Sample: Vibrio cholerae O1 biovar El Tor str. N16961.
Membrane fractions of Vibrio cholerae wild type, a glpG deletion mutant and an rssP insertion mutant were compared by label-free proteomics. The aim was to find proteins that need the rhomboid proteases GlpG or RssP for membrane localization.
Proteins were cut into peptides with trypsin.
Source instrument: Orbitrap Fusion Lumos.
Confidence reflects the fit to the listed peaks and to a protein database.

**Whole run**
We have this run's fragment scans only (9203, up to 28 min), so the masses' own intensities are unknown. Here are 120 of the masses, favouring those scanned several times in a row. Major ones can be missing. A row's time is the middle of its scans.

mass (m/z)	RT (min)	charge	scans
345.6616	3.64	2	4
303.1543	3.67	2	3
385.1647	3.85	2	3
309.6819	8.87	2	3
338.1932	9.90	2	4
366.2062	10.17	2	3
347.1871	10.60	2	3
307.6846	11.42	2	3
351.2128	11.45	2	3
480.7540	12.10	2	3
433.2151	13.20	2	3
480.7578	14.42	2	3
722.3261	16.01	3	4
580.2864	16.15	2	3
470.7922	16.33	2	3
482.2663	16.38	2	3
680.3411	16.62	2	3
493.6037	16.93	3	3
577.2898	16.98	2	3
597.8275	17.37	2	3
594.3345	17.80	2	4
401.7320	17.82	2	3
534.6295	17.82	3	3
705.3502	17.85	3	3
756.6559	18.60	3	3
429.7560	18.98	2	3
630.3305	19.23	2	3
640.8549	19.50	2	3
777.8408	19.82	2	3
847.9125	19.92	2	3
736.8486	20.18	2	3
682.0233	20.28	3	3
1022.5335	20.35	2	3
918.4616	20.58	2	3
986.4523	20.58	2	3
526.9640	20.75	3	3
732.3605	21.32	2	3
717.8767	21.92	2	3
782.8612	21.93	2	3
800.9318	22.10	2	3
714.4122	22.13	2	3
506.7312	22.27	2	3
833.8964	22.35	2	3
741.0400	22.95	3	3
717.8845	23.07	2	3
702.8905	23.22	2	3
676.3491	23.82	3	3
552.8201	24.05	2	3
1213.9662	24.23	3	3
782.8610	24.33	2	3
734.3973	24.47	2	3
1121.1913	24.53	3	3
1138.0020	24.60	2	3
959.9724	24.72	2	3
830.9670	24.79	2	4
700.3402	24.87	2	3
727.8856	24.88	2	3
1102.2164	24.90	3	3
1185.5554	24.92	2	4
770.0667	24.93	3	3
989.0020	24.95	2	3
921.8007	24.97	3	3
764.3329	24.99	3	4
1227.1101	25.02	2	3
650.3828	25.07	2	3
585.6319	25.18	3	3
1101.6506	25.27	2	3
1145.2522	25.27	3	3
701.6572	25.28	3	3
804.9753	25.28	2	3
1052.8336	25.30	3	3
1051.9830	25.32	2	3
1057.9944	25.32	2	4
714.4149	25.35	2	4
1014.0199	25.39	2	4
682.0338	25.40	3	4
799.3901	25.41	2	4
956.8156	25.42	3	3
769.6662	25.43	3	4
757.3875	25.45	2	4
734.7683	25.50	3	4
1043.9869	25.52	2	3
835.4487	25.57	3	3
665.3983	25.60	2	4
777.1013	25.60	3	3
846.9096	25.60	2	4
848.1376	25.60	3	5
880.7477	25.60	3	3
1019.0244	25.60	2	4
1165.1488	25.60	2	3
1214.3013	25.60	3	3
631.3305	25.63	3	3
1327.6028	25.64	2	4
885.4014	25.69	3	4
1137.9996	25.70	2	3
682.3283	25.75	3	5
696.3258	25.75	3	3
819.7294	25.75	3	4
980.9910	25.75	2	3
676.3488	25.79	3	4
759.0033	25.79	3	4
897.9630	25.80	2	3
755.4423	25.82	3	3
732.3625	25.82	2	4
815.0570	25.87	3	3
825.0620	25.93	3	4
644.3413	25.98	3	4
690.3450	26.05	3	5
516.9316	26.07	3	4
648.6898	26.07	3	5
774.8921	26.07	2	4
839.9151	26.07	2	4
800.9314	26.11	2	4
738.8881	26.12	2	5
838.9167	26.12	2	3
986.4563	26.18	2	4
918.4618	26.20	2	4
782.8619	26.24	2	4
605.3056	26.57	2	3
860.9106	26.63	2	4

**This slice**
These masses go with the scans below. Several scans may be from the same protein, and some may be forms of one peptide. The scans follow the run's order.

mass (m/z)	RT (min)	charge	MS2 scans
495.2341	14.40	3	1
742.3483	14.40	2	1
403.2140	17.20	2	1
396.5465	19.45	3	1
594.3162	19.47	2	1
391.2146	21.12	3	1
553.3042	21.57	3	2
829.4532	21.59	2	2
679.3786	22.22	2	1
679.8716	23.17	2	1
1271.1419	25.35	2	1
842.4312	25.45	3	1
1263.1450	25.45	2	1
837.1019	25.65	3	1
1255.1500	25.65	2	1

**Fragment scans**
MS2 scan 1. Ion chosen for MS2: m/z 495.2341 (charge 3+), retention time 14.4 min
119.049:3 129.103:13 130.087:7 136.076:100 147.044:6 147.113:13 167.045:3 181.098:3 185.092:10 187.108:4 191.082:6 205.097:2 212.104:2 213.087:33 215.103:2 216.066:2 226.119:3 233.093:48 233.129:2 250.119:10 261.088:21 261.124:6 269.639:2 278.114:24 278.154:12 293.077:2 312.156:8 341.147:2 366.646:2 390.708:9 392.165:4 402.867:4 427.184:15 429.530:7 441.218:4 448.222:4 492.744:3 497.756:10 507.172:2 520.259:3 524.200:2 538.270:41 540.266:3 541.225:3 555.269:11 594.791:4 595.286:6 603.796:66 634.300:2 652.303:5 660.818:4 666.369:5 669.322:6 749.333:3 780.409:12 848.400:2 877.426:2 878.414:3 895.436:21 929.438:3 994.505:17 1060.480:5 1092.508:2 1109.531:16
Fragment annotation: y1 (147.113); y2 (278.154); y3 (441.218); y4 (538.270); y4++ (269.639); y5 (666.369); y6 (780.409); y6++ (390.708); y7 (895.436); y7++ (448.222); y8 (994.505); y8++ (497.756); y9 (1109.531); y9++ (555.269); y10++ (603.796); y10+++ (402.867); y11++ (660.818); b2 (278.114); y1-H2O (129.103); y1-NH3 (130.087); y4-H2O (520.259); y7-H2O (877.426); y7-NH3 (878.414); y9-NH3 (1092.508); y10-H2O++ (594.791); y10-NH3++ (595.286); y11-NH3++ (652.303); b2-NH3 (261.088); a2 (250.119); PD-CO internal (185.092); DV-CO internal (187.108); NP internal (212.104); PD internal (213.087); DV internal (215.103); PY-CO internal (233.129); PY internal (261.124); PDV internal (312.156); PYM internal (392.165); PDVD internal (427.184); PDVDN internal (541.225); PDVDNK internal (669.322); imm. Y (136.076)
Best hit: YNPDVDNKPYMK - 99%

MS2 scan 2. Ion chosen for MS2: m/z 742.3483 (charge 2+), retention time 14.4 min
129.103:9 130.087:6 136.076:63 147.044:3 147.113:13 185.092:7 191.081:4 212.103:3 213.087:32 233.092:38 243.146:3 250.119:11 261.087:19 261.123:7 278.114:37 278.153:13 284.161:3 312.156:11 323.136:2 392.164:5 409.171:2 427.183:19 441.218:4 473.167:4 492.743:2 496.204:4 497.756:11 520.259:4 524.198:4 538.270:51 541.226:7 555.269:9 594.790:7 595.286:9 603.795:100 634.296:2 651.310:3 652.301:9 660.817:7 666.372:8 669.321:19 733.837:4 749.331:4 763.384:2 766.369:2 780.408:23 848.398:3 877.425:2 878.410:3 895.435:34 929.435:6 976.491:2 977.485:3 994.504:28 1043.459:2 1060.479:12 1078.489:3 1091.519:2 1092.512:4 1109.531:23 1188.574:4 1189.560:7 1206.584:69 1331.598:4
Same neutral mass as scan 1, at another charge and at about the same time. Recurring here: scan 1's y6, y7, y8, y8++, y9, y9++, y10++ and y11++.
Fragment annotation: y1 (147.113); y2 (278.153); y3 (441.218); y4 (538.270); y5 (666.372); y6 (780.408); y7 (895.435); y8 (994.504); y8++ (497.756); y9 (1109.531); y9++ (555.269); y10 (1206.584); y10++ (603.795); y11++ (660.817); b2 (278.114); y1-H2O (129.103); y1-NH3 (130.087); y4-H2O (520.259); y6-NH3 (763.384); y7-H2O (877.425); y7-NH3 (878.410); y8-H2O (976.491); y8-NH3 (977.485); y9-H2O (1091.519); y9-NH3 (1092.512); y10-H2O (1188.574); y10-NH3 (1189.560); y10-H2O++ (594.790); y10-NH3++ (595.286); y11-NH3++ (652.301); b2-NH3 (261.087); b4-NH3 (473.167); a2 (250.119); prec-NH3++ (733.837); PD-CO internal (185.092); NP internal (212.103); PD internal (213.087); NK internal (243.146); PY internal (261.123); PDV internal (312.156); PYM internal (392.164); PDVD internal (427.183); PDVDN internal (541.226); PDVDNK internal (669.321); imm. Y (136.076)
Best hit: YNPDVDNKPYMK - 99%

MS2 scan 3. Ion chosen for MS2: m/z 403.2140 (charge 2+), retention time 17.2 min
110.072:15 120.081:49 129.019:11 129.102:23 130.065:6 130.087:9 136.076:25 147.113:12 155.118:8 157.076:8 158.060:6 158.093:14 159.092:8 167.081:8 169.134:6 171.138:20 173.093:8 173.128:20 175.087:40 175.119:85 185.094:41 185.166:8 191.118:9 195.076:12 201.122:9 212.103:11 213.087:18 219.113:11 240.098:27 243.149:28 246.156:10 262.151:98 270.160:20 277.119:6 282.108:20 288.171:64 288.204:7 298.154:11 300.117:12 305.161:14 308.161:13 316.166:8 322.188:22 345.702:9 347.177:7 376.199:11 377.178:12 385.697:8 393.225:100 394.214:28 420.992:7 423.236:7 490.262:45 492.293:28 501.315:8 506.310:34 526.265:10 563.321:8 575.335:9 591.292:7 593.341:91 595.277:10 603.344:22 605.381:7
Fragment annotation: y1 (175.119); y2 (322.188); y3 (393.225); y4 (506.310); y5 (593.341); y6++ (345.702); b2 (213.087); b3 (300.117); y1-NH3 (158.093); y2-NH3 (305.161); y3-NH3 (376.199); y5-H2O (575.335); y5-H2O++ (288.171); b2-H2O (195.076); b3-H2O (282.108); a2 (185.094); SI-CO internal (173.128); AF-CO internal (191.118); SI internal (201.122); AF internal (219.113); imm. F (120.081)
Best hit: DPSIAFR - 99%

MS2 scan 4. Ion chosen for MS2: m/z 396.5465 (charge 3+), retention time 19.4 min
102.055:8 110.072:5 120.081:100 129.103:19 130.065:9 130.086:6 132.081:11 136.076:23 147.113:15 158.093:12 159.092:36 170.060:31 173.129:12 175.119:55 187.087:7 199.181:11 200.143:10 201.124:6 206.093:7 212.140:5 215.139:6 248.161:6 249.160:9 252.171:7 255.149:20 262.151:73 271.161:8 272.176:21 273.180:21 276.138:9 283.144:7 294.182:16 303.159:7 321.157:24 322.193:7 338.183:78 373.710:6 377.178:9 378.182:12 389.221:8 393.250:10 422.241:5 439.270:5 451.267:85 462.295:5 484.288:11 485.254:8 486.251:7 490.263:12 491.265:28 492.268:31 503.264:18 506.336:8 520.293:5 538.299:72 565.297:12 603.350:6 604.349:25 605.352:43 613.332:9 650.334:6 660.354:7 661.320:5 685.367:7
Fragment annotation: y1 (175.119); y2 (338.183); y3 (451.267); y4 (538.299); y5 (685.367); b2 (276.138); b3 (389.221); b4 (503.264); b5 (650.334); y1-NH3 (158.093); y2-NH3 (321.157); y4-H2O (520.293); b2-CH4SO (212.140); b4-CH4SO (439.270); b4-H2O (485.254); SL-CO internal (173.129); SL internal (201.124); imm. F (120.081); imm. Y (136.076)
Best hit: M(ox)KLNFSLYR - 99%

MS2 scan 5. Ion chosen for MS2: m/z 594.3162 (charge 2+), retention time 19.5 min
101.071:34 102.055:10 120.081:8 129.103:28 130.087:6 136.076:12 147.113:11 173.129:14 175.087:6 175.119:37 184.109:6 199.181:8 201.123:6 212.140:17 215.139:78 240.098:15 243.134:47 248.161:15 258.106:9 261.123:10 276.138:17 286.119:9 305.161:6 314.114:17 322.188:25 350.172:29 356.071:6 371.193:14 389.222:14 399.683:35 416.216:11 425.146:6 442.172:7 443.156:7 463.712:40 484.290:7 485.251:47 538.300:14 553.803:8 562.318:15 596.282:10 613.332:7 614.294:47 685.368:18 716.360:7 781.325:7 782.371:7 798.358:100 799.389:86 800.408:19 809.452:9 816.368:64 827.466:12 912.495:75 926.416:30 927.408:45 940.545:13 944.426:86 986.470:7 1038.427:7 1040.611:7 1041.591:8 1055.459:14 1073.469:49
Same neutral mass as scan 4, at another charge and at about the same time. Recurring here: that scan's b2, b3, y1, y4 and y5.
Fragment annotation: y1 (175.119); y4 (538.300); y5 (685.368); y7 (912.495); b2 (276.138); b3 (389.222); b2-CH4SO (212.140); b4-H2O (485.251); b4-H2O++ (243.134); prec-CH4SO++ (562.318); imm. F (120.081); imm. Y (136.076)
Best hit: M(ox)KLNFSLYR - 99%

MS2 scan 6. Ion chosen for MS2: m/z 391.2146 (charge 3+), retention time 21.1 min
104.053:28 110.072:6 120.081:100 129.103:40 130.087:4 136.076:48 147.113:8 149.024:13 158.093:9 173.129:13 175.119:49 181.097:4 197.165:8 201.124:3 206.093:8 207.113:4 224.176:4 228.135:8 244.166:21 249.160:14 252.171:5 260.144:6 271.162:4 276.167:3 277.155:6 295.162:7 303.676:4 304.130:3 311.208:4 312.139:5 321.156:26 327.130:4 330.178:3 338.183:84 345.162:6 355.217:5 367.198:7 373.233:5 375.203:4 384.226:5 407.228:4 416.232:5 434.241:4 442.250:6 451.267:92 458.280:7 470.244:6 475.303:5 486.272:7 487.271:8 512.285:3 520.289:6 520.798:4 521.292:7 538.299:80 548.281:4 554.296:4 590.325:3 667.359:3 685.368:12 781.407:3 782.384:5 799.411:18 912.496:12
Against scan 4, this peptide measures about 16.00 Da lighter. Shared peaks include that scan's y1, y2, y3, y4 and y5. Moved by the same mass: that scan's b2 to 260.144, b4 to 487.271.
Fragment annotation: y1 (175.119); y2 (338.183); y3 (451.267); y4 (538.299); y5 (685.368); y6 (799.411); y7 (912.496); y8++ (520.798); b2 (260.144); b4 (487.271); y1-NH3 (158.093); y2-NH3 (321.156); y3-NH3 (434.241); y4-H2O (520.289); y5-H2O (667.359); y6-H2O (781.407); y6-NH3 (782.384); y8-NH3++ (512.285); b3-H2O (355.217); b4-NH3 (470.244); SL-CO internal (173.129); SL internal (201.124); LN internal (228.135); LY-CO internal (249.160); LY internal (277.155); LNF internal (375.203); imm. M (104.053); imm. F (120.081); imm. Y (136.076)
Best hit: MKLNFSLYR - 99%

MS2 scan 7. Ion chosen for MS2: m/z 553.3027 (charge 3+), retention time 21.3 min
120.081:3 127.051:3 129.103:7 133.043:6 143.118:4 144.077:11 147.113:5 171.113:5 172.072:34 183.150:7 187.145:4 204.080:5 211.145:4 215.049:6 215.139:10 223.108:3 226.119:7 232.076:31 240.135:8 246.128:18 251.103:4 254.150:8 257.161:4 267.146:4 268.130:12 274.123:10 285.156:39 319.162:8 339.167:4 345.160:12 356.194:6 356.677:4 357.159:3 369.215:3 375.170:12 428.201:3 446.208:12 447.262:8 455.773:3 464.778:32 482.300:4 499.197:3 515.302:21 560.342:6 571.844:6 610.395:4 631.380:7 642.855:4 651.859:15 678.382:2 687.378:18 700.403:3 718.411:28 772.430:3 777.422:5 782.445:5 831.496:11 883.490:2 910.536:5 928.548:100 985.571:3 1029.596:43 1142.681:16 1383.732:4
Fragment annotation: y1 (147.113); y3 (319.162); y4 (447.262); y5 (560.342); y6 (631.380); y7 (718.411); y8 (831.496); y9 (928.548); y9++ (464.778); y10 (1029.596); y10++ (515.302); y11 (1142.681); y11++ (571.844); y12++ (651.859); y13++ (687.378); y15++ (772.430); b2 (172.072); b3 (285.156); b4 (356.194); y1-H2O (129.103); y7-H2O (700.403); y9-H2O (910.536); y9-H2O++ (455.773); y12-H2O++ (642.855); b3-H2O (267.146); b3-NH3 (268.130); b4-NH3 (339.167); b5-NH3 (499.197); a2 (144.077); a3 (257.161); GL-CO internal (143.118); GL internal (171.113); PL-CO internal (183.150); IT-CO internal (187.145); AC(cam)-CO internal (204.080); PL internal (211.145); IT internal (215.139); AC(cam) internal (232.076); C(cam)I-CO internal (246.128); C(cam)I internal (274.123); LAC(cam) internal (345.160); C(cam)IT-H2O internal (357.159); PLSA internal (369.215); C(cam)IT internal (375.170); AC(cam)IT internal (446.208); PLSAL internal (482.300); PLSALK internal (610.395); imm. C(cam) (133.043)
Best hit: NGLAC(cam)ITPLSALKGDK - 99%

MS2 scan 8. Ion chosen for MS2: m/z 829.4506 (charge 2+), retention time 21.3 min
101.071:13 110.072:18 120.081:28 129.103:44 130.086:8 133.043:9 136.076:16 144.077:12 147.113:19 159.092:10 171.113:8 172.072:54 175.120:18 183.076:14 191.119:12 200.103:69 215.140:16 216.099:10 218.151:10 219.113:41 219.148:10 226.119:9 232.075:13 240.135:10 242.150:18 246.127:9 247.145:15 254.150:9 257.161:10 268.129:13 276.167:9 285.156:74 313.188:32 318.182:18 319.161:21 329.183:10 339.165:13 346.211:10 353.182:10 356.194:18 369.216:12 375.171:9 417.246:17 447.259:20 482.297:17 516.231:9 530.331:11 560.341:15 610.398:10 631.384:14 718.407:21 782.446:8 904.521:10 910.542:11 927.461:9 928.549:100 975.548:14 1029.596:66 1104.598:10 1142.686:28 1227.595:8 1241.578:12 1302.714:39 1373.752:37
The same neutral mass as scan 7, in a different charge state and at about the same time. Shared peaks include that scan's y3, y4, y5, y6, y7, y9, y10 and y11.
Fragment annotation: y1 (147.113); y3 (319.161); y4 (447.259); y5 (560.341); y6 (631.384); y7 (718.407); y9 (928.549); y10 (1029.596); y11 (1142.686); y12 (1302.714); y13 (1373.752); b2 (172.072); b3 (285.156); b4 (356.194); b5 (516.231); y1-H2O (129.103); y1-NH3 (130.086); y9-H2O (910.542); b3-NH3 (268.129); b4-NH3 (339.165); a2 (144.077); a3 (257.161); GL internal (171.113); IT internal (215.140); AC(cam) internal (232.075); GLA internal (242.150); PLSA internal (369.216); C(cam)IT internal (375.171); PLSAL internal (482.297); PLSALK internal (610.398); imm. C(cam) (133.043)
Best hit: NGLAC(cam)ITPLSALKGDK - 99%
Likely interfering peptide: AQILQQASTSVLAQAK, charge 2, m/z 828.97; its peaks: b2 (200.103); y2 (218.151); b3 (313.188); y3 (346.211); y4 (417.246); y5 (530.331); y10 (975.548)

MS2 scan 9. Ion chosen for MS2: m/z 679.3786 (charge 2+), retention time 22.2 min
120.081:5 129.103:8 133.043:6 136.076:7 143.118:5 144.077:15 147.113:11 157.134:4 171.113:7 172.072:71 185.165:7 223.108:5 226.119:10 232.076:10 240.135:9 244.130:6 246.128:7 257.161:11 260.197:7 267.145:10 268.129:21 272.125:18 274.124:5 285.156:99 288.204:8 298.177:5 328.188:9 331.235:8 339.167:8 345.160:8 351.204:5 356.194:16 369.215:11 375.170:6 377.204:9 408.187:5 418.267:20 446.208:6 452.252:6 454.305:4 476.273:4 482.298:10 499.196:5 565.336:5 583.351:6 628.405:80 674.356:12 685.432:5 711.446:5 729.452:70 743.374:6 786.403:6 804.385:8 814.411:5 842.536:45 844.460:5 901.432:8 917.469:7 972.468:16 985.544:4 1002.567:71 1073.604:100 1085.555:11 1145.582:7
Compared with scan 7, this peptide measures about 300.14 Da lighter. The peaks in common include that scan's b2, b3, b4 and y1. Shifted by that mass: that scan's y5 to 260.197 (y2 here), y6 to 331.235 (y3 here), y7 to 418.267 (y4 here), y9 to 628.405 (y6 here), y10 to 729.452 (y7 here).
Fragment annotation: y1 (147.113); y2 (260.197); y3 (331.235); y4 (418.267); y6 (628.405); y7 (729.452); y8 (842.536); y9 (1002.567); y10 (1073.604); b2 (172.072); b3 (285.156); b4 (356.194); y1-H2O (129.103); y7-H2O (711.446); y9-NH3 (985.544); b3-H2O (267.145); b3-NH3 (268.129); b4-NH3 (339.167); b5-NH3 (499.196); a2 (144.077); a3 (257.161); GL-CO internal (143.118); GL internal (171.113); AC(cam) internal (232.076); C(cam)I-CO internal (246.128); C(cam)I internal (274.124); PLS internal (298.177); LAC(cam) internal (345.160); PLSA internal (369.215); C(cam)IT internal (375.170); AC(cam)IT internal (446.208); PLSAL internal (482.298); imm. C(cam) (133.043)
Best hit: NGLAC(cam)ITPLSALK - 99%
Likely interfering peptide: DGVIADFYVTEK, charge 2, m/z 678.84; its peaks: b3 (272.125); y3 (377.204); y4 (476.273); y6 (786.403); y7 (901.432); y8 (972.468); y9 (1085.555)

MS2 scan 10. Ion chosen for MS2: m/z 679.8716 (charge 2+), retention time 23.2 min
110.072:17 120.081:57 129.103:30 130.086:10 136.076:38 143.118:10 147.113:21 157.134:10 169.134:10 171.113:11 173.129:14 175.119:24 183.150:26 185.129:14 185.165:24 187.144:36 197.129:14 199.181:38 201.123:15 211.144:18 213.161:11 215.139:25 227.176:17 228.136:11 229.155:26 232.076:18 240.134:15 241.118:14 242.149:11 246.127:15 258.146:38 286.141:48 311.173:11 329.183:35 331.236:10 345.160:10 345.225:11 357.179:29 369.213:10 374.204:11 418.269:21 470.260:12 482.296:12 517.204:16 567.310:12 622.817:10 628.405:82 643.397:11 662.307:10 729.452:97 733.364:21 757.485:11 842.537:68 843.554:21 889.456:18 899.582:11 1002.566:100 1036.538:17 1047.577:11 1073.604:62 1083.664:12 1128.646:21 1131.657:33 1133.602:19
Compared with scan 9, this peptide measures about 0.99 Da heavier. Shared peaks include that scan's y1, y3, y4, y6, y7, y8, y9 and y10. Moved by the same mass: scan 9's b3 to 286.141, b4 to 357.179.
Fragment annotation: y1 (147.113); y3 (331.236); y4 (418.269); y6 (628.405); y7 (729.452); y8 (842.537); y9 (1002.566); y10 (1073.604); b3 (286.141); b4 (357.179); b5 (517.204); y1-H2O (129.103); y1-NH3 (130.086); a3 (258.146); a4 (329.183); GLA internal (242.149); LAC(cam) internal (345.160); PLSA internal (369.213); PLSAL internal (482.296)
Best hit: N(deam)GLAC(cam)ITPLSALK - 98%

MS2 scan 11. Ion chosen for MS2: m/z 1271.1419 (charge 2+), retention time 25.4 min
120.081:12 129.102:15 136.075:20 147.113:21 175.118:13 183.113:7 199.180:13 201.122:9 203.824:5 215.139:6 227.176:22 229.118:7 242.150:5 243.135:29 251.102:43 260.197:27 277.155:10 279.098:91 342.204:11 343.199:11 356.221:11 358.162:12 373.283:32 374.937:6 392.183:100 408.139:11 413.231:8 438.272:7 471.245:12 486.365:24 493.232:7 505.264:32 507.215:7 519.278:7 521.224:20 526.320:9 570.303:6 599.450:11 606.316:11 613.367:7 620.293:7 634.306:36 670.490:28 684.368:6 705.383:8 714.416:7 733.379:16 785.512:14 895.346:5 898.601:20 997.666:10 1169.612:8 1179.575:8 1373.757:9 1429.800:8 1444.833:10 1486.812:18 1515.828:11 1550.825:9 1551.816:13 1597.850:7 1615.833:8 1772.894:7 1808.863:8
Fragment annotation: y1 (147.113); y2 (260.197); y3 (373.283); y4 (486.365); y5 (599.450); y6 (670.490); y7 (785.512); y8 (898.601); y9 (997.666); y14 (1550.825); b2 (279.098); b3 (392.183); b4 (505.264); b5 (634.306); b6 (733.379); y1-H2O (129.102); y13-CH4SO (1429.800); y14-CH4SO (1486.812); a2 (251.102); a5 (606.316); a6 (705.383); IL-CO internal (199.180); EV-CO internal (201.122); LE-CO internal (215.139); IL internal (227.176); EV internal (229.118); LE internal (243.135); YI internal (277.155); LEV internal (342.204); ILE internal (356.221); EVE internal (358.162); LEVE internal (471.245); YILE internal (519.278); imm. Y (136.075); y14 M+1 (1551.816)
Best hit: DYILEVEEGSDM(ox)M(ox)VLDALILLK - 99%

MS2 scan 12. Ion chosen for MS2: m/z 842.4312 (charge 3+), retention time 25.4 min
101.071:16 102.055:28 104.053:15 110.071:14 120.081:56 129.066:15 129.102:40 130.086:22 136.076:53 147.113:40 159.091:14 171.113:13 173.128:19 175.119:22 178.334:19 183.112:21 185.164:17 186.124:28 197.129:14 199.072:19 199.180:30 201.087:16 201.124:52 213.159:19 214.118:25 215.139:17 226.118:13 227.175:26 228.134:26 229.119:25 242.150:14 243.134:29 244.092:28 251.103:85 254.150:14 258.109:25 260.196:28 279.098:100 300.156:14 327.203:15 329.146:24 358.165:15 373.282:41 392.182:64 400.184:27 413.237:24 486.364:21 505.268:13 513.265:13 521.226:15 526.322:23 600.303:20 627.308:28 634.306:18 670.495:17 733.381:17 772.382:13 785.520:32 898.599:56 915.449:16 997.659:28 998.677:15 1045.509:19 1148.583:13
Compared with scan 11, this peptide measures about 16.00 Da lighter. The peaks in common include scan 11's y1, y2, y3, y4, y6, y7, y8 and y9.
Fragment annotation: y1 (147.113); y2 (260.196); y3 (373.282); y4 (486.364); y6 (670.495); y7 (785.520); y8 (898.599); y9 (997.659); b2 (279.098); b3 (392.182); b4 (505.268); b5 (634.306); b6 (733.381); y1-H2O (129.102); y1-NH3 (130.086); a2 (251.103); LDA internal (300.156); LDAL internal (413.237); imm. E (102.055); imm. M (104.053); imm. Y (136.076)
Best hit: DYILEVEEGSDMM(ox)VLDALILLK - 55% / DYILEVEEGSDM(ox)MVLDALILLK - 40%

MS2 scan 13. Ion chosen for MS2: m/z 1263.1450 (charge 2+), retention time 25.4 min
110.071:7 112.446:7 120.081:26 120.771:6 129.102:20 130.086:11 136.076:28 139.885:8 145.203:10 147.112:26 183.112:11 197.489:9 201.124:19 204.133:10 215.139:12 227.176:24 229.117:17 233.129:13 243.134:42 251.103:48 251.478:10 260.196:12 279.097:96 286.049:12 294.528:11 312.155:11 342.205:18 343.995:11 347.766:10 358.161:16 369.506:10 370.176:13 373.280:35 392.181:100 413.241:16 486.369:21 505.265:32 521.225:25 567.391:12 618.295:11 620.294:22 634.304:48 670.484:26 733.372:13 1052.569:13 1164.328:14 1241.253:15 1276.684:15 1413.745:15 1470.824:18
Relative to scan 11, this peptide measures about 15.99 Da lighter. The peaks in common include that scan's b4, b5, b6, y1, y2, y3, y4 and y6.
Fragment annotation: y1 (147.112); y2 (260.196); y3 (373.280); y4 (486.369); y6 (670.484); b2 (279.097); b3 (392.181); b4 (505.265); b5 (634.304); b6 (733.372); y1-H2O (129.102); y1-NH3 (130.086); y14-CH4SO (1470.824); a2 (251.103); EV-CO internal (201.124); LE-CO internal (215.139); IL internal (227.176); EV internal (229.117); LE internal (243.134); EVE internal (358.161); LDAL internal (413.241); imm. Y (136.076)
Best hit: DYILEVEEGSDMM(ox)VLDALILLK - 50% / DYILEVEEGSDM(ox)MVLDALILLK - 35%

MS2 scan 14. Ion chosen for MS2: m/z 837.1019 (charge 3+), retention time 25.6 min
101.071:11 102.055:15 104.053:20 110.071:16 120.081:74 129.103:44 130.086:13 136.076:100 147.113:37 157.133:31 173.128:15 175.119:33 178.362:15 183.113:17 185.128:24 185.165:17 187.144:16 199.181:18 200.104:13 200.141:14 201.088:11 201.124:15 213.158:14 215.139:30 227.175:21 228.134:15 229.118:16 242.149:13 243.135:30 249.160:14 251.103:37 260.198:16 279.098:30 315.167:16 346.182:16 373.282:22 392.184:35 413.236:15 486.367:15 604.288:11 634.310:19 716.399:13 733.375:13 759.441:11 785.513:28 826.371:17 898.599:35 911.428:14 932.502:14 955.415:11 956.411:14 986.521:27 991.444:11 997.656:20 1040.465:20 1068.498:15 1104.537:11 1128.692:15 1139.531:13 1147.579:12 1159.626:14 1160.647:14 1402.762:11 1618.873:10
Against scan 11, this peptide measures about 31.99 Da lighter. The peaks in common include scan 11's b6, y1, y2, y3, y4, y7, y8 and y9.
Fragment annotation: y1 (147.113); y2 (260.198); y3 (373.282); y3++ (187.144); y4 (486.367); y7 (785.513); y8 (898.599); y9 (997.656); y10 (1128.692); b2 (279.098); b3 (392.184); b5 (634.310); b6 (733.375); y1-H2O (129.103); y1-NH3 (130.086); a2 (251.103); imm. E (102.055); imm. M (104.053); imm. Y (136.076)
Best hit: DYILEVEEGSDMMVLDALILLK - 99%

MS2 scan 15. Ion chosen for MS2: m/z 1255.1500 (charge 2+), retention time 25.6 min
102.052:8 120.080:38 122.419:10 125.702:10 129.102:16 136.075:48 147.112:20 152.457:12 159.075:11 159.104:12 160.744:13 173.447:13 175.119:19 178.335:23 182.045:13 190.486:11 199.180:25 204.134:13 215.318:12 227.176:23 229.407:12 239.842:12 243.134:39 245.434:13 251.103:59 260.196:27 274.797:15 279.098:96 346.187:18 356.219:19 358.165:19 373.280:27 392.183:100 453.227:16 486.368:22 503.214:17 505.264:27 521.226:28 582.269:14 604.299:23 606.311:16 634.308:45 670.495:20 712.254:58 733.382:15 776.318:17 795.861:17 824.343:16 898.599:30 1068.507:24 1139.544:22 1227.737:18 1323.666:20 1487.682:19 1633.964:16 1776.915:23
Same neutral mass as scan 14, at another charge and at about the same time. Shared peaks include that scan's b3, b5, b6, y1, y2, y3, y4 and y8.
Fragment annotation: y1 (147.112); y2 (260.196); y3 (373.280); y4 (486.368); y6 (670.495); y8 (898.599); y16 (1776.915); b2 (279.098); b3 (392.183); b4 (505.264); b5 (634.308); b6 (733.382); y1-H2O (129.102); a2 (251.103); a5 (606.311); IL-CO internal (199.180); IL internal (227.176); LE internal (243.134); ILE internal (356.219); imm. Y (136.075)
Best hit: DYILEVEEGSDMMVLDALILLK - 99%

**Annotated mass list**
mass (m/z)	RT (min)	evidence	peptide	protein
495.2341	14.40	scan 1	YNPDVDNKPYMK	Succinate dehydrogenase iron-sulfur subunit (Q9KQB2)
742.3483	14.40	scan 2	YNPDVDNKPYMK	Succinate dehydrogenase iron-sulfur subunit (Q9KQB2)
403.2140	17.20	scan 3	DPSIAFR	Succinate dehydrogenase iron-sulfur subunit (Q9KQB2)
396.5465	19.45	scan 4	M(ox)KLNFSLYR	Succinate dehydrogenase iron-sulfur subunit (Q9KQB2)
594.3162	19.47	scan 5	M(ox)KLNFSLYR	Succinate dehydrogenase iron-sulfur subunit (Q9KQB2)
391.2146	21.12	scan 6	MKLNFSLYR	Succinate dehydrogenase iron-sulfur subunit (Q9KQB2)
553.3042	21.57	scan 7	NGLAC(cam)ITPLSALKGDK	Succinate dehydrogenase iron-sulfur subunit (Q9KQB2)
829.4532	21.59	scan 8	NGLAC(cam)ITPLSALKGDK	Succinate dehydrogenase iron-sulfur subunit (Q9KQB2)
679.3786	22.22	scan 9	NGLAC(cam)ITPLSALK	Succinate dehydrogenase iron-sulfur subunit (Q9KQB2)
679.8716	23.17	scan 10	N(deam)GLAC(cam)ITPLSALK	Succinate dehydrogenase iron-sulfur subunit (Q9KQB2)
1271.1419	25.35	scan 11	DYILEVEEGSDM(ox)M(ox)VLDALILLK	Succinate dehydrogenase iron-sulfur subunit (Q9KQB2)
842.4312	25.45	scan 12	DYILEVEEGSDMM(ox)VLDALILLK (site uncertain)	Succinate dehydrogenase iron-sulfur subunit (Q9KQB2)
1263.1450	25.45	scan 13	DYILEVEEGSDMM(ox)VLDALILLK (site uncertain)	Succinate dehydrogenase iron-sulfur subunit (Q9KQB2)
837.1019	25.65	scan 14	DYILEVEEGSDMMVLDALILLK	Succinate dehydrogenase iron-sulfur subunit (Q9KQB2)
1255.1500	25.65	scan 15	DYILEVEEGSDMMVLDALILLK	Succinate dehydrogenase iron-sulfur subunit (Q9KQB2)

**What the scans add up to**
- Scans 1, 2, 3, 4, 5, 6, 7, 8, 9, 10, 11, 12, 13, 14 and 15: 6 peptides of Succinate dehydrogenase iron-sulfur subunit (VC_2088, Q9KQB2). These scans cover residues 1-43, 46-52 and 71-86 of its 236 residues.